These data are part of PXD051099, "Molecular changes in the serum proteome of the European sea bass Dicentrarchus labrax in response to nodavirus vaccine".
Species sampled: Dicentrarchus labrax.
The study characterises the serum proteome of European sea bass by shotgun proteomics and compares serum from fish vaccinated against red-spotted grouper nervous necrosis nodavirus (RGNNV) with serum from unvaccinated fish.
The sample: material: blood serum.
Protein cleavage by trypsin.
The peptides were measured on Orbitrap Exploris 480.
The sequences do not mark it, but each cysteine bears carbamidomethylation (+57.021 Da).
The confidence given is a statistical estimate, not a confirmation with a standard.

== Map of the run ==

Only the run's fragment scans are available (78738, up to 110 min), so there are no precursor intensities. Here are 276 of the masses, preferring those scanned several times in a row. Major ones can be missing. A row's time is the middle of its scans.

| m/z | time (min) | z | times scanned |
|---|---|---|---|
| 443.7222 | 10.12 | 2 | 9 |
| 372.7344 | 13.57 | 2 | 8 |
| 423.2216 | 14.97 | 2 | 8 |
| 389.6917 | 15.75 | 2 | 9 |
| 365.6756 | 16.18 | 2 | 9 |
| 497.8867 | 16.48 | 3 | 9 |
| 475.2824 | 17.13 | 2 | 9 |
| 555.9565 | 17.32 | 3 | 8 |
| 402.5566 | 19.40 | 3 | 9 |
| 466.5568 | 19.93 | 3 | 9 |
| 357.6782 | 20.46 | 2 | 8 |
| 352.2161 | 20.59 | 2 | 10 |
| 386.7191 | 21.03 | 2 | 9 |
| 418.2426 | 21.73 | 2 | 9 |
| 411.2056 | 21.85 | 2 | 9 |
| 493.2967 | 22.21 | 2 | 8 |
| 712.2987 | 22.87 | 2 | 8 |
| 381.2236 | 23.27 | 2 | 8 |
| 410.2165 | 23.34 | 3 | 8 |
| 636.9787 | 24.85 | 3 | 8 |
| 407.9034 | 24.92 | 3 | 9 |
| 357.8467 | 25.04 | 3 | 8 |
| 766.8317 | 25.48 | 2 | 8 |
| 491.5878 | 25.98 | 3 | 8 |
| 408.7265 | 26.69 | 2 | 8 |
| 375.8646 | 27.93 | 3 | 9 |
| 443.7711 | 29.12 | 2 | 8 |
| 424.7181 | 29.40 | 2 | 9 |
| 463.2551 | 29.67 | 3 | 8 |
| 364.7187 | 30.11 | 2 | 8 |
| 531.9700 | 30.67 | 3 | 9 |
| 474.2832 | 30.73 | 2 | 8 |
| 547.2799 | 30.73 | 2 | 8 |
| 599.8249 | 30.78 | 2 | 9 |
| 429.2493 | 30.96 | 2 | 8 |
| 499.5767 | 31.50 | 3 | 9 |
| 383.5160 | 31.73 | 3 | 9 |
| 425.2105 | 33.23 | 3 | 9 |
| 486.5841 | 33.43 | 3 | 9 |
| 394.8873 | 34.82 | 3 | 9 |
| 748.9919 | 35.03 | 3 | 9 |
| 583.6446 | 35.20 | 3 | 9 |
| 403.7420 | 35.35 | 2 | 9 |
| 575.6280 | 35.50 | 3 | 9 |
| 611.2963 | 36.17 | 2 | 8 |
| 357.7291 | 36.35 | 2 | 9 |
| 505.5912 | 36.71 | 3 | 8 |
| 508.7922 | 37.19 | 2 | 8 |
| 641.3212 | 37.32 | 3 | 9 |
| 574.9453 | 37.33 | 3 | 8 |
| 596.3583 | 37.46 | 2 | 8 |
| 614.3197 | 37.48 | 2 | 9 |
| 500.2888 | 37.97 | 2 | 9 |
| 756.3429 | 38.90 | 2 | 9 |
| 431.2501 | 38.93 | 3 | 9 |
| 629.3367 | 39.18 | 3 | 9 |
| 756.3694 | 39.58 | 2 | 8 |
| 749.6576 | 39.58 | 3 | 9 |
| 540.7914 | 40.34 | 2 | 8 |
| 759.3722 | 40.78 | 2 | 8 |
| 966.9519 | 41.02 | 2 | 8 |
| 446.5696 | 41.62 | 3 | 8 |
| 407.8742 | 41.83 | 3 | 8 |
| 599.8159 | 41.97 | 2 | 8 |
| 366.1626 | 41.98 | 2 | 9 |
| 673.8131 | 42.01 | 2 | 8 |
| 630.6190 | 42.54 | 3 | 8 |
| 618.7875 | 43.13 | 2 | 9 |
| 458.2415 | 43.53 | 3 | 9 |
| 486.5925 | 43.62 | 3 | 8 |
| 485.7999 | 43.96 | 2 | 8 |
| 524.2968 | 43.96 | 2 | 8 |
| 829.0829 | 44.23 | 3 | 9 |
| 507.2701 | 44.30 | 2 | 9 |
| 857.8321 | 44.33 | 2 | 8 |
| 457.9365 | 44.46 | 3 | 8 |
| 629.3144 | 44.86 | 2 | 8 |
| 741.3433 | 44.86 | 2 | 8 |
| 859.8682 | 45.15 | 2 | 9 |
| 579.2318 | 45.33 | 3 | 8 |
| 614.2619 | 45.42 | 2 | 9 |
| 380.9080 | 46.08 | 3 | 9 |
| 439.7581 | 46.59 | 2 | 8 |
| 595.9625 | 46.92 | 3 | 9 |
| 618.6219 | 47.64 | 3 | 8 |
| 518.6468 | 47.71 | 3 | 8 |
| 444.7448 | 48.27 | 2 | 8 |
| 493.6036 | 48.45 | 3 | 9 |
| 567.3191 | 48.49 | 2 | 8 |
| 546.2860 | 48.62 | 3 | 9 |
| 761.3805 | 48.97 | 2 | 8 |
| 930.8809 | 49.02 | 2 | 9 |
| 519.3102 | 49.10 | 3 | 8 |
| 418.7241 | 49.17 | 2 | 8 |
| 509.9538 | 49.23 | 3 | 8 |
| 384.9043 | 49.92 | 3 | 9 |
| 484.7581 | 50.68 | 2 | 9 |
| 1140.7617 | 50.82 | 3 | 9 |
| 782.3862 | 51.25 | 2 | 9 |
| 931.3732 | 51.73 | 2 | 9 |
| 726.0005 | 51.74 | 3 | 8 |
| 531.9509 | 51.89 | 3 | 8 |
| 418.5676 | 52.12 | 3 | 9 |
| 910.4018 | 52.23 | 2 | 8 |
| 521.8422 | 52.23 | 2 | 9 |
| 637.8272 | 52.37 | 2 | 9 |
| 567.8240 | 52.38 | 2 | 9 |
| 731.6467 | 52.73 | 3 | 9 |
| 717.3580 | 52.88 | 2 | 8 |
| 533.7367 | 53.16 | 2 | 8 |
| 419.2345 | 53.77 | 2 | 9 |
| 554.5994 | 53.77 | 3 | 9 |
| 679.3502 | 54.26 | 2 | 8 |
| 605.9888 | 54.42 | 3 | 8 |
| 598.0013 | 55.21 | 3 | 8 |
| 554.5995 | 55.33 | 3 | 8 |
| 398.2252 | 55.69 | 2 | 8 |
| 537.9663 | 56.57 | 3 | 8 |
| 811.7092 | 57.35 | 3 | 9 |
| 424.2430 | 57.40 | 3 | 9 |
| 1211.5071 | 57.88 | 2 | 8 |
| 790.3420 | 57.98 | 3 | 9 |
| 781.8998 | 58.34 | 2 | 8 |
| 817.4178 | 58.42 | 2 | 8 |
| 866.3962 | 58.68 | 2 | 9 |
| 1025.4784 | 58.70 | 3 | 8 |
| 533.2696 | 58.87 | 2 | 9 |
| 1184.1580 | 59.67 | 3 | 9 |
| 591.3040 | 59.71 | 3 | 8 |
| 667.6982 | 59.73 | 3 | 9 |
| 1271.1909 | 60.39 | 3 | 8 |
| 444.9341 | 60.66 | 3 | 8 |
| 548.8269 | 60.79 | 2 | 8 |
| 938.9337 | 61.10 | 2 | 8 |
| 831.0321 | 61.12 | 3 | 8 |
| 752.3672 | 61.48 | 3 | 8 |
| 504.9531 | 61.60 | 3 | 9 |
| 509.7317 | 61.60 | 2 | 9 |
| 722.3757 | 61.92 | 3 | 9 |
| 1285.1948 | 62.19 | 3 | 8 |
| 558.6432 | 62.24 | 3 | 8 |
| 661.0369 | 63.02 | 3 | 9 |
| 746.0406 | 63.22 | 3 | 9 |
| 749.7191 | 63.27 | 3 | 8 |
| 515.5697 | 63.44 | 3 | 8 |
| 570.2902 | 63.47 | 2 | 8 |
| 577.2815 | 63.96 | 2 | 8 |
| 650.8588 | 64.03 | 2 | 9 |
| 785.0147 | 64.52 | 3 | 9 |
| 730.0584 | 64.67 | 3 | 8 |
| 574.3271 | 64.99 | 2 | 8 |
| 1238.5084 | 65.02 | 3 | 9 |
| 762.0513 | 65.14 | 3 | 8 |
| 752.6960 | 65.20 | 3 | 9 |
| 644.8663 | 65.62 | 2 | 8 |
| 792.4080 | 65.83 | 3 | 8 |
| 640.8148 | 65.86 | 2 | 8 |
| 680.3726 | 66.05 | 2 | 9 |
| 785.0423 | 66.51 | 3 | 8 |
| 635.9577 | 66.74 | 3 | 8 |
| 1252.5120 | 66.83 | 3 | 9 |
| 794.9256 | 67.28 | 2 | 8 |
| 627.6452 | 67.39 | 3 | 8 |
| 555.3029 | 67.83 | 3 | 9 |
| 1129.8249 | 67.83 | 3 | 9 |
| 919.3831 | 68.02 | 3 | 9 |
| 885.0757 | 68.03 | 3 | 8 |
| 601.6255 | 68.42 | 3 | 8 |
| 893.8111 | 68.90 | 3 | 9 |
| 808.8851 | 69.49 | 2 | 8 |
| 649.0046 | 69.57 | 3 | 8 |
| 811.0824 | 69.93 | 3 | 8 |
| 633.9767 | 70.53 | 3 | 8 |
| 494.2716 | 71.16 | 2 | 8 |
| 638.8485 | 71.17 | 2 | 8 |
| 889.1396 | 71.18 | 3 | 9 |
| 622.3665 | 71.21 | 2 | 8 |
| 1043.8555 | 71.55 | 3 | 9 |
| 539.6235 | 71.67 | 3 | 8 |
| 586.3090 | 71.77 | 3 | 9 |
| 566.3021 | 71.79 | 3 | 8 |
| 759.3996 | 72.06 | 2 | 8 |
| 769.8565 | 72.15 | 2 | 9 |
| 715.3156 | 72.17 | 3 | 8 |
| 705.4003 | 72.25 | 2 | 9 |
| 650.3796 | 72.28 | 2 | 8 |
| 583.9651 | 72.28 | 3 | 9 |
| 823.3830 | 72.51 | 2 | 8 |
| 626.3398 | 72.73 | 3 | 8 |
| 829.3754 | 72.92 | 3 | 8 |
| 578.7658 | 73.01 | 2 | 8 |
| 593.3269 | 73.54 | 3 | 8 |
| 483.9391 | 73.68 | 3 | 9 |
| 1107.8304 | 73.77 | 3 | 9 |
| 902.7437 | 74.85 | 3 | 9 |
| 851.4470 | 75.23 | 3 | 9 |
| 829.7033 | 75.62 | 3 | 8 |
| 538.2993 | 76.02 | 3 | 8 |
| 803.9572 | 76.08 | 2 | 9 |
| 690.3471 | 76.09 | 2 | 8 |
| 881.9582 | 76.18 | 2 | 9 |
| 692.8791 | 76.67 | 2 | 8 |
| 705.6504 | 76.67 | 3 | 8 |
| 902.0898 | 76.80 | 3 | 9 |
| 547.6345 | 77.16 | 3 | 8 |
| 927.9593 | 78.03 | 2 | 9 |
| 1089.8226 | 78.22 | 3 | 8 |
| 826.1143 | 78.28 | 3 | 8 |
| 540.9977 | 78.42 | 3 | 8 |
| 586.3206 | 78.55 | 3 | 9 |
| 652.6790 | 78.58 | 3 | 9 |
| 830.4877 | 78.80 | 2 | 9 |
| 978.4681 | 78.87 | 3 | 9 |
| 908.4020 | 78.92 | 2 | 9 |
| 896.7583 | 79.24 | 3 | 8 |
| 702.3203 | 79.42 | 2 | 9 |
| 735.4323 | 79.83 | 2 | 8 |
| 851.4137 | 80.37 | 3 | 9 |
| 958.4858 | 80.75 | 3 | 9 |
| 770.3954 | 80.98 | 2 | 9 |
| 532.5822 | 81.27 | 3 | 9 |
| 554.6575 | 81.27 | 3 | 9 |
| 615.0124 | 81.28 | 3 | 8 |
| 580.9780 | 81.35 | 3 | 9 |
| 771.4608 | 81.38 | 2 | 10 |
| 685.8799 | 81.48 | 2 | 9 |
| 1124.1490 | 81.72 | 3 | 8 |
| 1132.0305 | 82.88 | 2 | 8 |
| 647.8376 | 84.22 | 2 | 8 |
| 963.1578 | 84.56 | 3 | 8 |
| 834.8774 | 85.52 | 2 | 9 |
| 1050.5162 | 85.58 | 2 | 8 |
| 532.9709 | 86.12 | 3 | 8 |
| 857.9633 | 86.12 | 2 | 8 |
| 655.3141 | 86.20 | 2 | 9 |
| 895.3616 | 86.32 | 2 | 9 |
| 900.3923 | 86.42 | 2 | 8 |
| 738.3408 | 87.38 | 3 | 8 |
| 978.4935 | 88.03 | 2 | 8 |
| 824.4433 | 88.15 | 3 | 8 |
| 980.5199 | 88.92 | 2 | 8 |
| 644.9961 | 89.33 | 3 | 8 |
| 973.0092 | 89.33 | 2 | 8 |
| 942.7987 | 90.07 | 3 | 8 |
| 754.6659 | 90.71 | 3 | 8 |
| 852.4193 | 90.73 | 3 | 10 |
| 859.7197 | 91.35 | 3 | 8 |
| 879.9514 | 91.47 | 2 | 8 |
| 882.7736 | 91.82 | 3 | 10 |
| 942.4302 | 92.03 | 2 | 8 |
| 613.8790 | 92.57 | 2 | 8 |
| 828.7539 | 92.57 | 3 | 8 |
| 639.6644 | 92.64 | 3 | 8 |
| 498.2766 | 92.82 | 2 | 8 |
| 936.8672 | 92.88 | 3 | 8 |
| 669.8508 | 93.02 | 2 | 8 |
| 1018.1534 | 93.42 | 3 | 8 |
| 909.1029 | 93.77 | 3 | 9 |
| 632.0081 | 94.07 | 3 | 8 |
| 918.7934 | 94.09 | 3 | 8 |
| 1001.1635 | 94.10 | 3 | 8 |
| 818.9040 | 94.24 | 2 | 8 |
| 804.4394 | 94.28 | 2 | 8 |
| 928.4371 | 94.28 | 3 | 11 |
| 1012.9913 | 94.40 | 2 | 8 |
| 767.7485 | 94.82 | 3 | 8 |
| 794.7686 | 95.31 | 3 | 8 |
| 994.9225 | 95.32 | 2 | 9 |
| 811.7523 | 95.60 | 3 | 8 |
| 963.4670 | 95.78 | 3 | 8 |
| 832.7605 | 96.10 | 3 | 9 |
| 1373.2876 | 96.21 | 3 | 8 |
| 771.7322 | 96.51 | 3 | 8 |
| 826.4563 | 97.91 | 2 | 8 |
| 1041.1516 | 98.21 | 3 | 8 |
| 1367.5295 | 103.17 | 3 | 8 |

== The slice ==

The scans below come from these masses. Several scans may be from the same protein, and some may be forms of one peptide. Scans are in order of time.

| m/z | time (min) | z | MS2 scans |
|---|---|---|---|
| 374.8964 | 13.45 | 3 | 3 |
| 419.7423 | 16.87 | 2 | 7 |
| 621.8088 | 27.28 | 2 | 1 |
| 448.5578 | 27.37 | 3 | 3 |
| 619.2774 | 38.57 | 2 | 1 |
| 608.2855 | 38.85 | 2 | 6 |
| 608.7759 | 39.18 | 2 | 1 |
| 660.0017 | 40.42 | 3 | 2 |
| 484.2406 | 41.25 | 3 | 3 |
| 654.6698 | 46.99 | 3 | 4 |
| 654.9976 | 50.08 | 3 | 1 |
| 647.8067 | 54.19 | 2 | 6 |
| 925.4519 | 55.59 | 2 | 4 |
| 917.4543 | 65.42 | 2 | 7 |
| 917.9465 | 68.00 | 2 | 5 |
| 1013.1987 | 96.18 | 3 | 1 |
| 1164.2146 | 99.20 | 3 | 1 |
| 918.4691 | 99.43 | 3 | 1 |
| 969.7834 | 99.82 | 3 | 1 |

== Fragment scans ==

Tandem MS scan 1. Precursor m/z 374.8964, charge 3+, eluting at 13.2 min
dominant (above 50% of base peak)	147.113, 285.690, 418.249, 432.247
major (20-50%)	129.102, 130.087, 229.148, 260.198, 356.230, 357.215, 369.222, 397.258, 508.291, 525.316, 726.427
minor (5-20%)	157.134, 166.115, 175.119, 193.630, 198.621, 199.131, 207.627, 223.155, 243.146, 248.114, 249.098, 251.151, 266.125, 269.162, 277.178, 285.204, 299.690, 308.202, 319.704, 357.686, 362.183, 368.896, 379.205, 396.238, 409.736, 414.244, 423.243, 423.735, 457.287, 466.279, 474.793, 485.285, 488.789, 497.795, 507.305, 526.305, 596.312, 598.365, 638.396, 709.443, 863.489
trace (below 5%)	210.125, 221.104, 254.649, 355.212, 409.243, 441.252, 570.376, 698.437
Leading candidate: RKEALQHIK
ID confidence: 0.99
Fragment matches: 147.113 (y_1); 260.198 (y_2); 397.258 (y_3); 199.131 (y_3^2); 525.316 (y_4); 638.396 (y_5); 319.704 (y_5^2); 709.443 (y_6); 285.204 (b_2); 414.244 (b_3); 207.627 (b_3^2); 485.285 (b_4); 243.146 (b_4^2); 598.365 (b_5); 299.690 (b_5^2); 726.427 (b_6); 863.489 (b_7); 432.247 (b_7^2); 488.789 (b_8^2); 129.102 (y_1-H2O); 130.087 (y_1-NH3); 507.305 (y_4-H2O); 508.291 (y_4-NH3); 254.649 (y_4-NH3^2); 474.793 (y_8-H2O^2); 396.238 (b_3-H2O); 198.621 (b_3-H2O^2); 423.243 (b_7-H2O^2); 423.735 (b_7-NH3^2); 457.287 (a_4); 570.376 (a_5); 698.437 (a_6); 368.896 (p-H2O^3); 369.222 (p-NH3^3); 223.155 (internal-HI-CO); 251.151 (internal-HI); 266.125 (internal-QH)

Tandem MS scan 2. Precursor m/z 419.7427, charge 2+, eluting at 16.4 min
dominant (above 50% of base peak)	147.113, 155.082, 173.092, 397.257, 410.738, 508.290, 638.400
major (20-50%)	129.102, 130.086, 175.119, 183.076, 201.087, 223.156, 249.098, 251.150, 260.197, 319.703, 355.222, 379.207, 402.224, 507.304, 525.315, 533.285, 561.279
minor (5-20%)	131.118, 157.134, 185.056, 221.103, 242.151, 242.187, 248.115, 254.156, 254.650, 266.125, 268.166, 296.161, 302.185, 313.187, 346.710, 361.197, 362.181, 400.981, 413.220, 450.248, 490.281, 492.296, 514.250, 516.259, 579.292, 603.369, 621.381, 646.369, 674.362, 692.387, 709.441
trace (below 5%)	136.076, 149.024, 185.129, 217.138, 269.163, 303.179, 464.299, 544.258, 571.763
Against scan 1, this peptide measures about 284.20 Da lighter. Recurring here: scan 1's y_1, y_2, y_3, y_4, y_5, y_5^2 and y_6. Shifted by that mass: scan 1's b_4 to 201.087 (b_2 here), b_7 to 579.292 (b_5 here).
Leading candidate: EALQHIK
ID confidence: 0.99
Fragment matches: 147.113 (y_1); 260.197 (y_2); 397.257 (y_3); 525.315 (y_4); 638.400 (y_5); 319.703 (y_5^2); 709.441 (y_6); 355.222 (y_6^2); 201.087 (b_2); 579.292 (b_5); 129.102 (y_1-H2O); 130.086 (y_1-NH3); 242.187 (y_2-H2O); 507.304 (y_4-H2O); 508.290 (y_4-NH3); 254.650 (y_4-NH3^2); 346.710 (y_6-NH3^2); 183.076 (b_2-H2O); 296.161 (b_3-H2O); 561.279 (b_5-H2O); 674.362 (b_6-H2O); 173.092 (a_2); 410.738 (p-H2O^2); 157.134 (internal-AL-CO); 185.129 (internal-AL); 223.156 (internal-HI-CO); 242.151 (internal-LQ); 251.150 (internal-HI); 266.125 (internal-QH); 313.187 (internal-ALQ); 379.207 (internal-LQH); 450.248 (internal-ALQH); 492.296 (internal-LQHI)

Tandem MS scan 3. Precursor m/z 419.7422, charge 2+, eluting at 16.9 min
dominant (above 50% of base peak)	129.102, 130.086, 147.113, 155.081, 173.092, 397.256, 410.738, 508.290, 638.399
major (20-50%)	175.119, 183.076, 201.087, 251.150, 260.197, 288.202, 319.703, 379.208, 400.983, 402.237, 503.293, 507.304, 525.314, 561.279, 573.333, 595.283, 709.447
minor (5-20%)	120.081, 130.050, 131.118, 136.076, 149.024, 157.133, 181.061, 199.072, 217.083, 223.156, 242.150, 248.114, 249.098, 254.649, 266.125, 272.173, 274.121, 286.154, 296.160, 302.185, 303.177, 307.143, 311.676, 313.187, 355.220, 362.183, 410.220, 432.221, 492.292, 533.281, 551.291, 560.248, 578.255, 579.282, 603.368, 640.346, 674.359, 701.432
The same precursor as scan 2. Shared peaks include that scan's b_2, y_1, y_2, y_3, y_4, y_5, y_5^2 and y_6^2.
Leading candidate: EALQHIK
ID confidence: 0.99
Fragment matches: 147.113 (y_1); 260.197 (y_2); 397.256 (y_3); 525.314 (y_4); 638.399 (y_5); 319.703 (y_5^2); 355.220 (y_6^2); 201.087 (b_2); 129.102 (y_1-H2O); 130.086 (y_1-NH3); 507.304 (y_4-H2O); 508.290 (y_4-NH3); 254.649 (y_4-NH3^2); 183.076 (b_2-H2O); 296.160 (b_3-H2O); 561.279 (b_5-H2O); 674.359 (b_6-H2O); 173.092 (a_2); 410.738 (p-H2O^2); 223.156 (internal-HI-CO); 242.150 (internal-LQ); 251.150 (internal-HI); 266.125 (internal-QH); 313.187 (internal-ALQ); 379.208 (internal-LQH); 492.292 (internal-LQHI)

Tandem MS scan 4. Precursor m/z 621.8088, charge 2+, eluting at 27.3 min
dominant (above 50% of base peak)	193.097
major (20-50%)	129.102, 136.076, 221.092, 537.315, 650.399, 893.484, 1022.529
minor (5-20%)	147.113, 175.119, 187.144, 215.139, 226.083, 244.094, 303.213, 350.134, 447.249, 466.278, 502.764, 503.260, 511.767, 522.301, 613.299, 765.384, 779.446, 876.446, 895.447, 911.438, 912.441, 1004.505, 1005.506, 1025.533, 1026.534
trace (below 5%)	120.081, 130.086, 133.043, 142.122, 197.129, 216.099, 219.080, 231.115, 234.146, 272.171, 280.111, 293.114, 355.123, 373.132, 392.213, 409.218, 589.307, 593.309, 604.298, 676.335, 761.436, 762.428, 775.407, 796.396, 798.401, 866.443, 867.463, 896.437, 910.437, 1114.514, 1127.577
Leading candidate: GYENELAYRK
ID confidence: 0.99
Fragment matches: 147.113 (y_1); 303.213 (y_2); 466.278 (y_3); 537.315 (y_4); 650.399 (y_5); 779.446 (y_6); 893.484 (y_7); 447.249 (y_7^2); 1022.529 (y_8); 511.767 (y_8^2); 221.092 (b_2); 350.134 (b_3); 129.102 (y_1-H2O); 130.086 (y_1-NH3); 761.436 (y_6-H2O); 1005.506 (y_8-NH3); 502.764 (y_8-H2O^2); 503.260 (y_8-NH3^2); 193.097 (a_2); 613.299 (p-NH3^2); 216.099 (internal-EN-CO); 226.083 (internal-EN-H2O); 244.094 (internal-EN); 293.114 (internal-YE); 136.076 (imm. Y)

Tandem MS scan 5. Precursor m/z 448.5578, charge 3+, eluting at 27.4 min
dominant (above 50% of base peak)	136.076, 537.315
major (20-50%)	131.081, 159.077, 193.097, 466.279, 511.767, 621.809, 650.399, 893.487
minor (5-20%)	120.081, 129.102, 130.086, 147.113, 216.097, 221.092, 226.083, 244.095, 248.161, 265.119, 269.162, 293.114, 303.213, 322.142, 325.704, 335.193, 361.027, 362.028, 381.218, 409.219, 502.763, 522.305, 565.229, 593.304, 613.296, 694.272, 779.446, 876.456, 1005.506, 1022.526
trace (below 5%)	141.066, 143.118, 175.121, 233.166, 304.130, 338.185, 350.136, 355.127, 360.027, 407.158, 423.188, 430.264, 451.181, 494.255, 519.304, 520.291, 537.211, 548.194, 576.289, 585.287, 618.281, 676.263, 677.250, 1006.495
Compared with scan 4, this peptide measures about 101.05 Da heavier. Shared peaks include that scan's y_2, y_3, y_4, y_5, y_6, y_7, y_8 and y_8^2. Shifted by that mass: that scan's b_2 to 322.142 (b_3 here), b_3 to 451.181 (b_4 here).
Leading candidate: TGYENELAYRK
ID confidence: 0.99
Fragment matches: 147.113 (y_1); 303.213 (y_2); 466.279 (y_3); 537.315 (y_4); 269.162 (y_4^2); 650.399 (y_5); 325.704 (y_5^2); 779.446 (y_6); 893.487 (y_7); 1022.526 (y_8); 511.767 (y_8^2); 593.304 (y_9^2); 621.809 (y_10^2); 159.077 (b_2); 322.142 (b_3); 451.181 (b_4); 565.229 (b_5); 694.272 (b_6); 129.102 (y_1-H2O); 130.086 (y_1-NH3); 519.304 (y_4-H2O); 520.291 (y_4-NH3); 381.218 (y_6-H2O^2); 876.456 (y_7-NH3); 1005.506 (y_8-NH3); 502.763 (y_8-H2O^2); 613.296 (y_10-NH3^2); 141.066 (b_2-H2O); 304.130 (b_3-H2O); 548.194 (b_5-NH3); 676.263 (b_6-H2O); 677.250 (b_6-NH3); 131.081 (a_2); 423.188 (a_4); 193.097 (internal-GY-CO); 216.097 (internal-EN-CO); 221.092 (internal-GY); 226.083 (internal-EN-H2O); 244.095 (internal-EN); 265.119 (internal-YE-CO); 293.114 (internal-YE); 350.136 (internal-GYE); 407.158 (internal-YEN); 136.076 (imm. Y)

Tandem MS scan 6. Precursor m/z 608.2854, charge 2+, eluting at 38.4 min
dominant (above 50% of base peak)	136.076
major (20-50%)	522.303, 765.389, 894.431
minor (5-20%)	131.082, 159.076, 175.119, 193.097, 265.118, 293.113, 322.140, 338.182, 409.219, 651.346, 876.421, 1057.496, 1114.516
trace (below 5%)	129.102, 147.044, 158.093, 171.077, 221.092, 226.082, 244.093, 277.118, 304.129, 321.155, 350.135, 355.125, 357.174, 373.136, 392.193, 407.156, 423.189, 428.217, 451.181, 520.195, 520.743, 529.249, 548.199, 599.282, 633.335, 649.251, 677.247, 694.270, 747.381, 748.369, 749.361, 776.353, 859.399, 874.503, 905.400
Against scan 5, this peptide measures about 128.10 Da lighter. Recurring here: scan 5's b_2, b_3, b_4 and b_6. Moved by the same mass: scan 5's y_2 to 175.119 (y_1 here), y_3 to 338.182 (y_2 here), y_4 to 409.219 (y_3 here), y_5 to 522.303 (y_4 here), y_6 to 651.346 (y_5 here).
Leading candidate: TGYENELAYR
ID confidence: 0.99
Fragment matches: 175.119 (y_1); 338.182 (y_2); 409.219 (y_3); 522.303 (y_4); 651.346 (y_5); 765.389 (y_6); 894.431 (y_7); 1057.496 (y_8); 529.249 (y_8^2); 1114.516 (y_9); 159.076 (b_2); 322.140 (b_3); 451.181 (b_4); 694.270 (b_6); 158.093 (y_1-NH3); 321.155 (y_2-NH3); 392.193 (y_3-NH3); 633.335 (y_5-H2O); 747.381 (y_6-H2O); 748.369 (y_6-NH3); 876.421 (y_7-H2O); 520.743 (y_8-NH3^2); 304.129 (b_3-H2O); 548.199 (b_5-NH3); 677.247 (b_6-NH3); 131.082 (a_2); 423.189 (a_4); 599.282 (p-H2O^2); 193.097 (internal-GY-CO); 221.092 (internal-GY); 226.082 (internal-EN-H2O); 244.093 (internal-EN); 265.118 (internal-YE-CO); 293.113 (internal-YE); 350.135 (internal-GYE); 355.125 (internal-ENE-H2O); 357.174 (internal-NEL); 373.136 (internal-ENE); 407.156 (internal-YEN); 428.217 (internal-NELA); 136.076 (imm. Y)

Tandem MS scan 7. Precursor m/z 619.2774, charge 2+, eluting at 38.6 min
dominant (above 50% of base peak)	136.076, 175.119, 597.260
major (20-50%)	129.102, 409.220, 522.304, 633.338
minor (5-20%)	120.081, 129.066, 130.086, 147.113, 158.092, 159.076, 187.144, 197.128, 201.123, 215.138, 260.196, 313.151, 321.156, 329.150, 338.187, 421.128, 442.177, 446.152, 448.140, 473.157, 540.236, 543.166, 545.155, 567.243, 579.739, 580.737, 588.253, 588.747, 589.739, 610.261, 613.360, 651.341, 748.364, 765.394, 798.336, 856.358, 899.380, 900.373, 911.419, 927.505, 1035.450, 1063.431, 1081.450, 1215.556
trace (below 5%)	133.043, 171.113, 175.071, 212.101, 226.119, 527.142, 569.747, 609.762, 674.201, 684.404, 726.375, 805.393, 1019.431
Against scan 6, the neutral mass is about 21.98 Da heavier. The peaks in common include that scan's b_2, y_1, y_2, y_3, y_4, y_5 and y_6. Moved by the same mass, divided by the ion's charge: scan 6's b_4 to 473.157, y_8^2 to 540.236.
Leading candidate: TGYENELAYR, carrying a sodium ion in place of a proton (+21.982 Da) at an undetermined site
ID confidence: 0.90
Fragment matches: 175.119 (y_1); 338.187 (y_2); 409.220 (y_3); 522.304 (y_4); 651.341 (y_5); 765.394 (y_6); 540.236 (y_8^2); 159.076 (b_2); 473.157 (b_4); 900.373 (b_8); 1063.431 (b_9); 158.092 (y_1-NH3); 321.156 (y_2-NH3); 633.338 (y_5-H2O); 748.364 (y_6-NH3); 899.380 (y_7-NH3); 610.261 (p-H2O^2); 136.076 (imm. Y)

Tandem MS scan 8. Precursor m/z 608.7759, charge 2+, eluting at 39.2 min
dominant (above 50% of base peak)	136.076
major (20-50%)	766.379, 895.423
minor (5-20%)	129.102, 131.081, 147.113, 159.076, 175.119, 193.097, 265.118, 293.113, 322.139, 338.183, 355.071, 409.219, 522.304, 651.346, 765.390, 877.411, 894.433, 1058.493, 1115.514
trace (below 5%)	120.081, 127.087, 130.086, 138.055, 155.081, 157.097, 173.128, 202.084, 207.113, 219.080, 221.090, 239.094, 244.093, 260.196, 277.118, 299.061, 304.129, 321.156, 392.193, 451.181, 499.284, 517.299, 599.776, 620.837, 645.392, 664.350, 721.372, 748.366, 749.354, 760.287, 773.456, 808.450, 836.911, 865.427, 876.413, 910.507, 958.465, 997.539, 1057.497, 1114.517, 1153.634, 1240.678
Compared with scan 6, the neutral mass is about 0.98 Da heavier. The peaks in common include scan 6's b_2, b_3, b_4, y_1, y_2, y_3, y_4 and y_5. Shifted by that mass: that scan's y_6 to 766.379, y_7 to 895.423, y_8 to 1058.493, y_9 to 1115.514.
Leading candidate: TGYEN[Deamidated]ELAYR
ID confidence: 0.95
Fragment matches: 175.119 (y_1); 338.183 (y_2); 409.219 (y_3); 522.304 (y_4); 651.346 (y_5); 766.379 (y_6); 895.423 (y_7); 1058.493 (y_8); 1115.514 (y_9); 159.076 (b_2); 322.139 (b_3); 451.181 (b_4); 321.156 (y_2-NH3); 392.193 (y_3-NH3); 748.366 (y_6-H2O); 749.354 (y_6-NH3); 877.411 (y_7-H2O); 304.129 (b_3-H2O); 131.081 (a_2); 599.776 (p-H2O^2); 193.097 (internal-GY-CO); 221.090 (internal-GY); 265.118 (internal-YE-CO); 293.113 (internal-YE); 136.076 (imm. Y)

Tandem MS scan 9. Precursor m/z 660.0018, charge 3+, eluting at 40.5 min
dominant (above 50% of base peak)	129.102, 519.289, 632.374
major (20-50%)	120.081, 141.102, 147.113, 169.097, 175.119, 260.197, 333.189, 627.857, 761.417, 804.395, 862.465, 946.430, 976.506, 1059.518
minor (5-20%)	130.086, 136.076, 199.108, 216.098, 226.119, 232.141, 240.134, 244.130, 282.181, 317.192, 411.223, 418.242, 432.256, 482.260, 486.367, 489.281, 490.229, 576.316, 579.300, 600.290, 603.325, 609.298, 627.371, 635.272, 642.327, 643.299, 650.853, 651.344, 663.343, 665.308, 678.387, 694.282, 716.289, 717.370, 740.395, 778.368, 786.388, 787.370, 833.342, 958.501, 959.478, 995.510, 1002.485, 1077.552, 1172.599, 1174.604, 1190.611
Leading candidate: KDM[Oxidation]VLNSPTNTEISVTGR
ID confidence: 0.99
Fragment matches: 175.119 (y_1); 232.141 (y_2); 333.189 (y_3); 432.256 (y_4); 519.289 (y_5); 632.374 (y_6); 761.417 (y_7); 862.465 (y_8); 976.506 (y_9); 1077.552 (y_10); 1174.604 (y_11); 244.130 (b_2); 490.229 (b_4); 603.325 (b_5); 804.395 (b_7); 1002.485 (b_9); 609.298 (b_11^2); 958.501 (y_9-H2O); 959.478 (y_9-NH3); 579.300 (y_11-NH3^2); 226.119 (b_2-H2O); 740.395 (b_7-CH4SO); 786.388 (b_7-H2O); 787.370 (b_7-NH3); 600.290 (b_11-H2O^2); 665.308 (b_12-NH3^2); 199.108 (internal-PT); 216.098 (internal-TN)
Looks chimeric with: KDQQM[Oxidation]ADLILK, charge 2, m/z 659.86; its peaks: 147.113 (y_1); 260.197 (y_2); 486.367 (y_4); 833.342 (b_7); 946.430 (b_8); 1059.518 (b_9); 1172.599 (b_10); 1190.611 (y_10)

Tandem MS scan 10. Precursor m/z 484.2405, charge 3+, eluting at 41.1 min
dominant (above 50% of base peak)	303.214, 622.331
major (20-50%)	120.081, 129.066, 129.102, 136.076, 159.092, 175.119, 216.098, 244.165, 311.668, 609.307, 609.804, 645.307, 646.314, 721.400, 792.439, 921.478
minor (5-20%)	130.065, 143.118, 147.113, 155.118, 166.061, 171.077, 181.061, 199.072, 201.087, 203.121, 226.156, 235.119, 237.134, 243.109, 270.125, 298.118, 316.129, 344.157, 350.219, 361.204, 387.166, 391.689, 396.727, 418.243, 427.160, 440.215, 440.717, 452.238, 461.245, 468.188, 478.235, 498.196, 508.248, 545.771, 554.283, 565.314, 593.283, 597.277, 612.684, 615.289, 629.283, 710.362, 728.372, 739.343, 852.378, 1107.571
Leading candidate: TNQWEAVGFDKR
ID confidence: 0.99
Fragment matches: 175.119 (y_1); 303.214 (y_2); 418.243 (y_3); 565.314 (y_4); 622.331 (y_5); 311.668 (y_5^2); 721.400 (y_6); 361.204 (y_6^2); 792.439 (y_7); 396.727 (y_7^2); 921.478 (y_8); 461.245 (y_8^2); 1107.571 (y_9); 554.283 (y_9^2); 216.098 (b_2); 344.157 (b_3); 452.238 (y_8-H2O^2); 545.771 (y_9-NH3^2); 609.307 (y_10-H2O^2); 609.804 (y_10-NH3^2); 199.072 (b_2-NH3); 478.235 (p-H2O^3); 201.087 (internal-EA); 243.109 (internal-NQ); 298.118 (internal-WE-H2O); 316.129 (internal-WE); 387.166 (internal-WEA); 120.081 (imm. F); 159.092 (imm. W)

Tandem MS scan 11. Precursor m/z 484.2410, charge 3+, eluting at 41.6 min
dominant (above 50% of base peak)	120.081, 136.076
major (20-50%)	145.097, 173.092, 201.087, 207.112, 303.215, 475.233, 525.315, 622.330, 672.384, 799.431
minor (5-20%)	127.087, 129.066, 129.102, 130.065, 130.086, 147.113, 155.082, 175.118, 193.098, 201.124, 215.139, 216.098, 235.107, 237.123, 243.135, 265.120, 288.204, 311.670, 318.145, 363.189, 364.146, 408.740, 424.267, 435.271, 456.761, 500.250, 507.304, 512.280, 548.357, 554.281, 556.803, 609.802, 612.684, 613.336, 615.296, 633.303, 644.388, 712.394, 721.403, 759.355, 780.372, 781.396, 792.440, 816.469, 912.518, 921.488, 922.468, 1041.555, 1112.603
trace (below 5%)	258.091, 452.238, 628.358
The same precursor as scan 10. Shared peaks include scan 10's y_1, y_2, y_5, y_5^2, y_6, y_7, y_8 and y_9^2.
Leading candidate: TNQWEAVGFDKR
ID confidence: 0.99
Fragment matches: 175.118 (y_1); 303.215 (y_2); 622.330 (y_5); 311.670 (y_5^2); 721.403 (y_6); 792.440 (y_7); 921.488 (y_8); 554.281 (y_9^2); 216.098 (b_2); 452.238 (y_8-H2O^2); 609.802 (y_10-NH3^2); 120.081 (imm. F)

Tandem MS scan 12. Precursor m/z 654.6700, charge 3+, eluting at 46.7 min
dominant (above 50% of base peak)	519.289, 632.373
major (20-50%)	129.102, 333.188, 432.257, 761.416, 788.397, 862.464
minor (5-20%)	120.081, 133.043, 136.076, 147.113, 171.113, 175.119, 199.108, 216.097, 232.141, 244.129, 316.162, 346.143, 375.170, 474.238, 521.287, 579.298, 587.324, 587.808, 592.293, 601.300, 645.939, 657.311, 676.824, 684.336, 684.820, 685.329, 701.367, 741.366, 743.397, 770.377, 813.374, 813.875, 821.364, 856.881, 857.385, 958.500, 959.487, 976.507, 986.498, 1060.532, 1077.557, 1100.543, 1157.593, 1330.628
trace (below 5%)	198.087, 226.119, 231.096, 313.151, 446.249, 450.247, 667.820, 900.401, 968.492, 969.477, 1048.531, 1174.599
Compared with scan 9, the neutral mass is about 16.00 Da lighter. Recurring here: scan 9's y_4, y_5, y_6, y_7, y_8, y_9, y_10 and y_11. Shifted by that mass, divided by the ion's charge: that scan's b_4 to 474.238, b_5 to 587.324, b_7 to 788.397, b_9 to 986.498, b_11^2 to 601.300.
Leading candidate: KDMVLNSPTNTEISVTGR
ID confidence: 0.99
Fragment matches: 175.119 (y_1); 232.141 (y_2); 333.188 (y_3); 432.257 (y_4); 519.289 (y_5); 632.373 (y_6); 761.416 (y_7); 862.464 (y_8); 976.507 (y_9); 1077.557 (y_10); 1174.599 (y_11); 587.808 (y_11^2); 244.129 (b_2); 375.170 (b_3); 474.238 (b_4); 587.324 (b_5); 701.367 (b_6); 788.397 (b_7); 986.498 (b_9); 1100.543 (b_10); 601.300 (b_11^2); 1330.628 (b_12); 316.162 (y_3-NH3); 958.500 (y_9-H2O); 959.487 (y_9-NH3); 1060.532 (y_10-NH3); 579.298 (y_11-NH3^2); 226.119 (b_2-H2O); 684.336 (b_6-NH3); 968.492 (b_9-H2O); 969.477 (b_9-NH3); 592.293 (b_11-H2O^2); 657.311 (b_12-NH3^2); 171.113 (internal-PT-CO); 198.087 (internal-TN-H2O); 199.108 (internal-PT); 216.097 (internal-TN); 231.096 (internal-TE); 313.151 (internal-PTN); 346.143 (internal-DMV)

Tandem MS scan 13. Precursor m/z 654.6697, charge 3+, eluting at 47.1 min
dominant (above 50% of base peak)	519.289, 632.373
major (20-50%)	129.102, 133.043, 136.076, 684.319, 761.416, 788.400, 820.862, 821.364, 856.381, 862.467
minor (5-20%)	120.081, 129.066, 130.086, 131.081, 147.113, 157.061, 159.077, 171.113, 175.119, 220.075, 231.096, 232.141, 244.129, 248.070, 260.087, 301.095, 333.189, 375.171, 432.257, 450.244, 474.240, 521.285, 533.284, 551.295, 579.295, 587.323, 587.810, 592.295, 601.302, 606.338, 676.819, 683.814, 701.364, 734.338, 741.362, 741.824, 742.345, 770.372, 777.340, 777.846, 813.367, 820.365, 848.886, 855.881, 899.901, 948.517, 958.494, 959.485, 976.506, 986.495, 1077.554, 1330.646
Same precursor as scan 12 and at about the same time. Shared peaks include that scan's y_4, y_5, y_6, y_7, y_8, y_9, y_10 and y_11^2.
Leading candidate: KDMVLNSPTNTEISVTGR
ID confidence: 0.99
Fragment matches: 175.119 (y_1); 232.141 (y_2); 333.189 (y_3); 432.257 (y_4); 519.289 (y_5); 632.373 (y_6); 761.416 (y_7); 862.467 (y_8); 976.506 (y_9); 1077.554 (y_10); 587.810 (y_11^2); 244.129 (b_2); 375.171 (b_3); 474.240 (b_4); 587.323 (b_5); 701.364 (b_6); 788.400 (b_7); 986.495 (b_9); 601.302 (b_11^2); 1330.646 (b_12); 958.494 (y_9-H2O); 959.485 (y_9-NH3); 579.295 (y_11-NH3^2); 592.295 (b_11-H2O^2); 131.081 (internal-TG-CO); 159.077 (internal-TG); 231.096 (internal-TE)

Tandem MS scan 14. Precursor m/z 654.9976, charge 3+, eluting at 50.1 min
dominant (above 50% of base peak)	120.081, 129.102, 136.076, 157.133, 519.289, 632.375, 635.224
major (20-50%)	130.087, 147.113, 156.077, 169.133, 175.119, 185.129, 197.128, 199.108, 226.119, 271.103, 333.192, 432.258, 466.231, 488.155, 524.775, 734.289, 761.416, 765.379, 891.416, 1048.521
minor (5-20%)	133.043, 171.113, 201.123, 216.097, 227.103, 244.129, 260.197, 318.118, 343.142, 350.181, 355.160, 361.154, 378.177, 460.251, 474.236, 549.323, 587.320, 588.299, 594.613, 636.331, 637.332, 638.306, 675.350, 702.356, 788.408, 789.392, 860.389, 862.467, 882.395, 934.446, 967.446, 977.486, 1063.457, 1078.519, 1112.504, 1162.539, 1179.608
Compared with scan 12, the neutral mass is about 0.98 Da heavier. The peaks in common include scan 12's b_7, y_1, y_3, y_4, y_5, y_6, y_7 and y_8. Moved by the same mass, divided by the ion's charge: that scan's y_9 to 977.486, y_10 to 1078.519, y_11^2 to 588.299.
Leading candidate: KDMVLNSPTN[Deamidated]TEISVTGR
ID confidence: 0.90
Other candidates: KDMVLN[Deamidated]SPTNTEISVTGR (prob. 0.10)
Localization is not certain.
Fragment matches (best match): 175.119 (y_1); 333.192 (y_3); 432.258 (y_4); 519.289 (y_5); 632.375 (y_6); 761.416 (y_7); 862.467 (y_8); 977.486 (y_9); 1078.519 (y_10); 588.299 (y_11^2); 244.129 (b_2); 474.236 (b_4); 587.320 (b_5); 788.408 (b_7); 226.119 (b_2-H2O); 227.103 (b_2-NH3)

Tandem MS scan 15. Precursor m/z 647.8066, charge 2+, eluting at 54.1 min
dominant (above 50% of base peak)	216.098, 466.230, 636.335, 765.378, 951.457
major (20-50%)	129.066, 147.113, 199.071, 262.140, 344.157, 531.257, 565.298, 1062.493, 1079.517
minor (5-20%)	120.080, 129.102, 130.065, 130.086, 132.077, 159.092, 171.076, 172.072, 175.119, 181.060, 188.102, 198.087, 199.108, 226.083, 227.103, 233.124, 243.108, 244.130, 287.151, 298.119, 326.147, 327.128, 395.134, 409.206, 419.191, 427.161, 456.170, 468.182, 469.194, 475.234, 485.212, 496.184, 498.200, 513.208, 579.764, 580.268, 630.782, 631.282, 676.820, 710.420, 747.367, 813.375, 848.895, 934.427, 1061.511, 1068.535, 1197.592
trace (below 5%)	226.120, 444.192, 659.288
Compared with scan 10, this peptide measures about 156.10 Da lighter. Shared peaks include that scan's b_2 and b_3. Moved by the same mass: scan 10's y_2 to 147.113 (y_1 here), y_3 to 262.140 (y_2 here), y_4 to 409.206 (y_3 here), y_5 to 466.230 (y_4 here), y_6 to 565.298 (y_5 here).
Leading candidate: TNQWEAVGFDK
ID confidence: 0.99
Fragment matches: 147.113 (y_1); 262.140 (y_2); 409.206 (y_3); 466.230 (y_4); 565.298 (y_5); 636.335 (y_6); 765.378 (y_7); 951.457 (y_8); 1079.517 (y_9); 216.098 (b_2); 344.157 (b_3); 129.102 (y_1-H2O); 130.086 (y_1-NH3); 244.130 (y_2-H2O); 747.367 (y_7-H2O); 934.427 (y_8-NH3); 1061.511 (y_9-H2O); 1062.493 (y_9-NH3); 531.257 (y_9-H2O^2); 198.087 (b_2-H2O); 199.071 (b_2-NH3); 326.147 (b_3-H2O); 327.128 (b_3-NH3); 513.208 (b_4-NH3); 188.102 (a_2); 243.108 (internal-NQ); 419.191 (internal-VGFD); 120.080 (imm. F); 159.092 (imm. W)

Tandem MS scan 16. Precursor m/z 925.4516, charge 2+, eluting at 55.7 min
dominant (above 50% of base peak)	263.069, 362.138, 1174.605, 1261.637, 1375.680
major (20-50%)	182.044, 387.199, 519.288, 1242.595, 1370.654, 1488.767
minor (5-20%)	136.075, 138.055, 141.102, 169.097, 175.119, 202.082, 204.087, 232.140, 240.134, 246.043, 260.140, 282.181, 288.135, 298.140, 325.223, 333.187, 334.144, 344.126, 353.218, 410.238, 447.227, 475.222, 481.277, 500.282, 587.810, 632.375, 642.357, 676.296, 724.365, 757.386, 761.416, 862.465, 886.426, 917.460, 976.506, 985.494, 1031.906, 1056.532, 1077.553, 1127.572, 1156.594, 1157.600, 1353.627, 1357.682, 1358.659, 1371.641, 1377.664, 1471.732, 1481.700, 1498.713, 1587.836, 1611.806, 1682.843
Against scan 9, this peptide measures about 128.09 Da lighter. The peaks in common include that scan's y_3, y_5, y_6, y_7, y_8, y_9, y_10 and y_11. Moved by the same mass: that scan's b_4 to 362.138 (b_3 here), b_5 to 475.222 (b_4 here), b_7 to 676.296 (b_6 here).
Leading candidate: DM[Oxidation]VLNSPTNTEISVTGR
ID confidence: 0.99
Fragment matches: 175.119 (y_1); 232.140 (y_2); 333.187 (y_3); 519.288 (y_5); 632.375 (y_6); 761.416 (y_7); 862.465 (y_8); 976.506 (y_9); 1077.553 (y_10); 1174.605 (y_11); 587.810 (y_11^2); 1261.637 (y_12); 1375.680 (y_13); 1488.767 (y_14); 1587.836 (y_15); 263.069 (b_2); 362.138 (b_3); 475.222 (b_4); 676.296 (b_6); 1156.594 (y_11-H2O); 1358.659 (y_13-NH3); 1471.732 (y_14-NH3); 298.140 (b_3-CH4SO); 344.126 (b_3-H2O); 334.144 (a_3); 447.227 (a_4); 202.082 (internal-NS); 1157.600 (y_11-H2O+i)

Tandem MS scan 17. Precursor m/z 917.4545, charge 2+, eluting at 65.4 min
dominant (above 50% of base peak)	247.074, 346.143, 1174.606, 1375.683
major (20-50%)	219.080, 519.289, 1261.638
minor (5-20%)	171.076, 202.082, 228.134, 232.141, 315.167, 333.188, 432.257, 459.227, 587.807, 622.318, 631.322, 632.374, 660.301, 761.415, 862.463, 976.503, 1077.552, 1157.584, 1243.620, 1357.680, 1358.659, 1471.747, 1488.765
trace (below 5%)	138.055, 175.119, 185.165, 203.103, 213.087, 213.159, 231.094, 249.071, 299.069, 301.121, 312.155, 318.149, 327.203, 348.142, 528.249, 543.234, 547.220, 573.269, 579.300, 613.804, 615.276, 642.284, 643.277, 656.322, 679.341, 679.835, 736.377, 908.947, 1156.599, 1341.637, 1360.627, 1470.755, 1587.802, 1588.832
Against scan 16, the neutral mass is about 15.99 Da lighter. Recurring here: that scan's y_8, y_9, y_10, y_11, y_11^2, y_12, y_13 and y_14. Moved by the same mass: that scan's b_2 to 247.074, b_3 to 346.143, b_4 to 459.227, b_6 to 660.301.
Leading candidate: DMVLNSPTNTEISVTGR
ID confidence: 0.99
Fragment matches: 175.119 (y_1); 232.141 (y_2); 333.188 (y_3); 432.257 (y_4); 519.289 (y_5); 632.374 (y_6); 761.415 (y_7); 862.463 (y_8); 976.503 (y_9); 1077.552 (y_10); 1174.606 (y_11); 587.807 (y_11^2); 1261.638 (y_12); 631.322 (y_12^2); 1375.683 (y_13); 1488.765 (y_14); 247.074 (b_2); 346.143 (b_3); 459.227 (b_4); 573.269 (b_5); 660.301 (b_6); 1156.599 (y_11-H2O); 1157.584 (y_11-NH3); 1243.620 (y_12-H2O); 622.318 (y_12-H2O^2); 1357.680 (y_13-H2O); 1358.659 (y_13-NH3); 679.341 (y_13-H2O^2); 679.835 (y_13-NH3^2); 1470.755 (y_14-H2O); 1471.747 (y_14-NH3); 736.377 (y_14-NH3^2); 643.277 (b_6-NH3); 219.080 (a_2); 318.149 (a_3); 908.947 (p-NH3^2); 185.165 (internal-VL-CO); 202.082 (internal-NS); 213.159 (internal-VL); 228.134 (internal-LN); 315.167 (internal-LNS); 327.203 (internal-VLN); 656.322 (internal-PTNTEI)

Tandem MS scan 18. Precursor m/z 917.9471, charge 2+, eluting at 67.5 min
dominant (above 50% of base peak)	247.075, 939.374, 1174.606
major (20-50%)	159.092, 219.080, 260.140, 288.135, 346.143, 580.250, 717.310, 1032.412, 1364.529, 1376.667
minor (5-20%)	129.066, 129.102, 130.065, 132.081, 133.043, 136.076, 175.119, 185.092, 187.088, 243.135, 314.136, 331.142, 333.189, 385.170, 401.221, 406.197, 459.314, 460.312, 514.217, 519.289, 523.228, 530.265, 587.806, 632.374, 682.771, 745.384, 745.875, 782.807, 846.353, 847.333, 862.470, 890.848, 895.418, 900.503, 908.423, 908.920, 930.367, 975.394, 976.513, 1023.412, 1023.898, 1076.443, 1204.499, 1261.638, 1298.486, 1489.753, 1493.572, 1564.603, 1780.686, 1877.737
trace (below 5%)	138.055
Compared with scan 17, the neutral mass is about 0.99 Da heavier. Recurring here: that scan's y_3, y_5, y_6, y_8, y_9, y_11, y_11^2 and y_12. Moved by the same mass: scan 17's y_13 to 1376.667, y_14 to 1489.753.
Leading candidate: DMVLN[Deamidated]SPTNTEISVTGR
ID confidence: 0.99
Fragment matches: 175.119 (y_1); 333.189 (y_3); 519.289 (y_5); 632.374 (y_6); 862.470 (y_8); 976.513 (y_9); 1174.606 (y_11); 587.806 (y_11^2); 1261.638 (y_12); 1376.667 (y_13); 1489.753 (y_14); 745.384 (y_14^2); 247.075 (b_2); 346.143 (b_3); 219.080 (a_2)

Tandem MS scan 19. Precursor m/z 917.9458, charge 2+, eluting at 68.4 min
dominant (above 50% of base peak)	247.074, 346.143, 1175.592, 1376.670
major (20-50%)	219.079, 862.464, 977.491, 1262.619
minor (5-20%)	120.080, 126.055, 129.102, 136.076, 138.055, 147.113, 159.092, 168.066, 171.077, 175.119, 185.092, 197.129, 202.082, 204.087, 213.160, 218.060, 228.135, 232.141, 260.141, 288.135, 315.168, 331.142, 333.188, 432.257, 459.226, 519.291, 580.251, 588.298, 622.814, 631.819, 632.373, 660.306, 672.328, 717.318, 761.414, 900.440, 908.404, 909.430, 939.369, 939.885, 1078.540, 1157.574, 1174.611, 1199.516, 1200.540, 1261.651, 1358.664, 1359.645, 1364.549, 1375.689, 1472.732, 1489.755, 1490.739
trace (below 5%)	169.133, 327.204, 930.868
The same precursor as scan 18. A modification may sit on another residue here, which would move the fragments between the two sites. The peaks in common include that scan's b_3, y_1, y_3, y_5, y_6, y_8, y_13 and y_14.
Leading candidate: DMVLNSPTN[Deamidated]TEISVTGR
ID confidence: 0.99
Fragment matches: 175.119 (y_1); 232.141 (y_2); 333.188 (y_3); 432.257 (y_4); 519.291 (y_5); 632.373 (y_6); 761.414 (y_7); 862.464 (y_8); 977.491 (y_9); 1078.540 (y_10); 1175.592 (y_11); 588.298 (y_11^2); 1262.619 (y_12); 631.819 (y_12^2); 1376.670 (y_13); 1489.755 (y_14); 247.074 (b_2); 346.143 (b_3); 459.226 (b_4); 660.306 (b_6); 1157.574 (y_11-H2O); 622.814 (y_12-H2O^2); 1358.664 (y_13-H2O); 1359.645 (y_13-NH3); 1472.732 (y_14-NH3); 219.079 (a_2); 909.430 (p-NH3^2); 185.092 (internal-SP); 202.082 (internal-NS); 213.160 (internal-VL); 228.135 (internal-LN); 315.168 (internal-LNS); 327.204 (internal-VLN)

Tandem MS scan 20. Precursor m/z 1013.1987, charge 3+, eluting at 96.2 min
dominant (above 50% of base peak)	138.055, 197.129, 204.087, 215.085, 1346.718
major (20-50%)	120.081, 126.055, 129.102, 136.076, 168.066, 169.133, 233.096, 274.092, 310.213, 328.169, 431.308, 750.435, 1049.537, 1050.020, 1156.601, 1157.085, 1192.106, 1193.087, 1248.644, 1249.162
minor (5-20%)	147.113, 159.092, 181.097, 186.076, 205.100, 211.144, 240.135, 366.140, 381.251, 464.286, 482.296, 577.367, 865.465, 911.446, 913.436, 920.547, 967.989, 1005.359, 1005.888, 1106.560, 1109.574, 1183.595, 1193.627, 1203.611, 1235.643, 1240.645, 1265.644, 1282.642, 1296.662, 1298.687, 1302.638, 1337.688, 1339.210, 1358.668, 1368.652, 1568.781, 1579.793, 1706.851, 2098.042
Leading candidate: MTLPVIATIYLDQTNQWEAVGFDKRK
ID confidence: 0.99
Fragment matches: 147.113 (y_1); 431.308 (y_3); 750.435 (y_6); 920.547 (y_8); 1235.643 (y_10); 1706.851 (y_14); 911.446 (y_15^2); 967.989 (y_16^2); 2098.042 (y_17); 1049.537 (y_17^2); 1156.601 (y_19^2); 1192.106 (y_20^2); 1248.644 (y_21^2); 1346.718 (y_23^2); 233.096 (b_2); 129.102 (y_1-H2O); 1183.595 (y_20-NH3^2); 1337.688 (y_23-H2O^2); 215.085 (b_2-H2O); 328.169 (b_3-H2O); 205.100 (a_2); 310.213 (internal-LPV); 381.251 (internal-PVIA); 482.296 (internal-PVIAT); 120.081 (imm. F); 136.076 (imm. Y); 159.092 (imm. W)

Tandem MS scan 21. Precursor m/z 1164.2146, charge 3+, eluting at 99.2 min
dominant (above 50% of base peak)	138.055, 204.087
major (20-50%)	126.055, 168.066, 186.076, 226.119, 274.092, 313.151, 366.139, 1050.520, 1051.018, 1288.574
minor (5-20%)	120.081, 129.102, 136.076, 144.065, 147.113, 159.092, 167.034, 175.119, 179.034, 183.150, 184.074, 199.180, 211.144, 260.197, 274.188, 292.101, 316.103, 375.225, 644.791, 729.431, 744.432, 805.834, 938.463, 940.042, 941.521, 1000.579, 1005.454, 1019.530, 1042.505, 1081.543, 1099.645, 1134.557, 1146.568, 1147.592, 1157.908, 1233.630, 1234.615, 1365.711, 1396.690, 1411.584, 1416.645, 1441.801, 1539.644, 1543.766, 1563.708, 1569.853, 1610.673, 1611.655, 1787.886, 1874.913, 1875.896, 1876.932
Leading candidate: EQVSPLENAISGNSMGSLIFQPWGCGEQN[Deamidated]LAR
ID confidence: 0.35
Other candidates: EQVSPLENAISGNSMGSLIFQPWGCGEQ[Deamidated]NLAR (prob. 0.20); another sequence or form (prob. 0.45)
Localization is not certain.
Fragment matches (best match): 175.119 (y_1); 1005.454 (y_9); 1288.574 (y_11); 644.791 (y_11^2); 1416.645 (y_12); 1563.708 (y_13); 1876.932 (y_16); 1081.543 (b_10); 120.081 (imm. F); 159.092 (imm. W)

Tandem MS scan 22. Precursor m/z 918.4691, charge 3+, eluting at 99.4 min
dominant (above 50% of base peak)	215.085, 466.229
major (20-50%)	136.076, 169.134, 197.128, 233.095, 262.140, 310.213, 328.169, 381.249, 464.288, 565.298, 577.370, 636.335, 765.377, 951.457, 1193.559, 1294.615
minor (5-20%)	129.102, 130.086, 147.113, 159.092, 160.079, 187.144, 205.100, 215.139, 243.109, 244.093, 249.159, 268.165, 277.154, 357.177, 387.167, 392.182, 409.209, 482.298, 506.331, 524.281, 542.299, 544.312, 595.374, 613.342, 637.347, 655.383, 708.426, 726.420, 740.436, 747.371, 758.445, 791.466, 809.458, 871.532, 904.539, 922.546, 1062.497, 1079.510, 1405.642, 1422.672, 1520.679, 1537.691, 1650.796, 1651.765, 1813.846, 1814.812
Relative to scan 20, this peptide measures about 284.19 Da lighter. Shared peaks include that scan's b_2 and y_1. Moved by the same mass: scan 20's y_10 to 951.457 (y_8 here), y_14 to 1422.672 (y_12 here), y_17 to 1813.846 (y_15 here).
Leading candidate: MTLPVIATIYLDQTNQWEAVGFDK
ID confidence: 0.99
Fragment matches: 147.113 (y_1); 262.140 (y_2); 409.209 (y_3); 466.229 (y_4); 565.298 (y_5); 636.335 (y_6); 765.377 (y_7); 951.457 (y_8); 1079.510 (y_9); 1193.559 (y_10); 1294.615 (y_11); 1422.672 (y_12); 1537.691 (y_13); 1813.846 (y_15); 233.095 (b_2); 542.299 (b_5); 655.383 (b_6); 726.420 (b_7); 129.102 (y_1-H2O); 130.086 (y_1-NH3); 392.182 (y_3-NH3); 747.371 (y_7-H2O); 1062.497 (y_9-NH3); 1405.642 (y_12-NH3); 1520.679 (y_13-NH3); 215.085 (b_2-H2O); 328.169 (b_3-H2O); 809.458 (b_8-H2O); 922.546 (b_9-H2O); 205.100 (a_2); 169.134 (internal-PV-CO); 187.144 (internal-TL-CO); 197.128 (internal-PV); 215.139 (internal-TL); 243.109 (internal-NQ); 244.093 (internal-DQ); 249.159 (internal-IY-CO); 277.154 (internal-IY); 310.213 (internal-LPV); 357.177 (internal-LDQ); 381.249 (internal-PVIA); 387.167 (internal-WEA); 482.298 (internal-PVIAT); 136.076 (imm. Y); 159.092 (imm. W)

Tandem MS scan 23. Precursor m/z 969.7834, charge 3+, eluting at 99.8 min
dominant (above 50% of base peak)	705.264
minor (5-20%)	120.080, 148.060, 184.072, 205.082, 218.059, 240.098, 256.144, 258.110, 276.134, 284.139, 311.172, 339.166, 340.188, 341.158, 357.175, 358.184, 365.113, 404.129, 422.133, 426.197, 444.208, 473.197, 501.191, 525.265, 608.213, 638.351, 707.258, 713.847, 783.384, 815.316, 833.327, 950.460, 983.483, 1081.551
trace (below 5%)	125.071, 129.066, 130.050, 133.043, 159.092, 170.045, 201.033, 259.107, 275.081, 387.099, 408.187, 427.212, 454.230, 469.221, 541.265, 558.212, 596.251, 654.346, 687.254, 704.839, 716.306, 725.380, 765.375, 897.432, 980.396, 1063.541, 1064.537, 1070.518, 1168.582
Leading candidate: EQVSPLENAISGNSMGSLIFQPWGCGE
ID confidence: 0.99
Fragment matches: 148.060 (y_1); 205.082 (y_2); 365.113 (y_3); 422.133 (y_4); 608.213 (y_5); 705.264 (y_6); 833.327 (y_7); 980.396 (y_8); 258.110 (b_2); 357.175 (b_3); 444.208 (b_4); 541.265 (b_5); 654.346 (b_6); 783.384 (b_7); 897.432 (b_8); 1081.551 (b_10); 1168.582 (b_11); 130.050 (y_1-H2O); 404.129 (y_4-H2O); 687.254 (y_6-H2O); 815.316 (y_7-H2O); 240.098 (b_2-H2O); 339.166 (b_3-H2O); 426.197 (b_4-H2O); 765.375 (b_7-H2O); 950.460 (b_9-H2O); 1063.541 (b_10-H2O); 1064.537 (b_10-NH3); 218.059 (internal-GC); 256.144 (internal-PW-CO); 275.081 (internal-GCG); 276.134 (internal-FQ); 284.139 (internal-PW); 340.188 (internal-PLE); 341.158 (internal-PWG); 454.230 (internal-PLEN); 469.221 (internal-QPWG); 501.191 (internal-PWGC); 525.265 (internal-PLENA); 558.212 (internal-PWGCG); 638.351 (internal-PLENAI); 120.080 (imm. F); 133.043 (imm. C(cam)); 159.092 (imm. W)

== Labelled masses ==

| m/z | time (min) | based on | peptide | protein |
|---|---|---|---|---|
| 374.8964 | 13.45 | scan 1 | RKEALQHIK | Complement C3 (A0A8C4HN87) |
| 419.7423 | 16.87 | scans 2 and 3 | EALQHIK | Complement C3 (A0A8C4HN87) |
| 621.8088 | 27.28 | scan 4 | GYENELAYRK | Complement C3 (A0A8C4HN87) |
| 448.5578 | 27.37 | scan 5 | TGYENELAYRK | Complement C3 (A0A8C4HN87) |
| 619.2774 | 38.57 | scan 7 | TGYENELAYR and a sodium ion in place of a proton (+21.982 Da), position not fixed by the fragments | Complement C3 (A0A8C4HN87) |
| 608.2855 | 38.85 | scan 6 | TGYENELAYR | Complement C3 (A0A8C4HN87) |
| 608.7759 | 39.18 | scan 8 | TGYEN[Deamidated]ELAYR | Complement C3 (A0A8C4HN87) |
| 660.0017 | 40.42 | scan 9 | KDM[Oxidation]VLNSPTNTEISVTGR | Complement C3 (A0A8C4HN87) |
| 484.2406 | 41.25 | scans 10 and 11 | TNQWEAVGFDKR | Complement C3 (A0A8C4HN87) |
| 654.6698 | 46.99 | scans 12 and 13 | KDMVLNSPTNTEISVTGR | Complement C3 (A0A8C4HN87) |
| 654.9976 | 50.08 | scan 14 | KDMVLNSPTN[Deamidated]TEISVTGR (site uncertain) | Complement C3 (A0A8C4HN87) |
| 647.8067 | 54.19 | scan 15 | TNQWEAVGFDK | Complement C3 (A0A8C4HN87) |
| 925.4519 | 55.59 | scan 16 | DM[Oxidation]VLNSPTNTEISVTGR | Complement C3 (A0A8C4HN87) |
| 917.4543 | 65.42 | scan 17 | DMVLNSPTNTEISVTGR | Complement C3 (A0A8C4HN87) |
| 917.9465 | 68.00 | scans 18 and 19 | DMVLN[Deamidated]SPTNTEISVTGR | Complement C3 (A0A8C4HN87) |
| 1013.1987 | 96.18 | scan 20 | MTLPVIATIYLDQTNQWEAVGFDKRK | Complement C3 (A0A8C4HN87) |
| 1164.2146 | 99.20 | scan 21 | EQVSPLENAISGNSMGSLIFQPWGCGEQN[Deamidated]LAR (only a guess) | Complement C3 (A0A8C4HN87), if the peptide is right |
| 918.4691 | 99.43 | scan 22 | MTLPVIATIYLDQTNQWEAVGFDK | Complement C3 (A0A8C4HN87) |
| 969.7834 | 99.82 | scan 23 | EQVSPLENAISGNSMGSLIFQPWGCGE | Complement C3 (A0A8C4HN87) |

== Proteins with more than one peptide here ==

- Scans 1, 2, 3, 4, 5, 6, 7, 8, 9, 10, 11, 12, 13, 14, 15, 16, 17, 18, 19, 20, 22 and 23: 12 peptides of Complement C3 (LOC127354389, A0A8C4HN87). These scans cover residues 952-996 and 1002-1045 of its 1641 residues. Scan 21 may belong here too.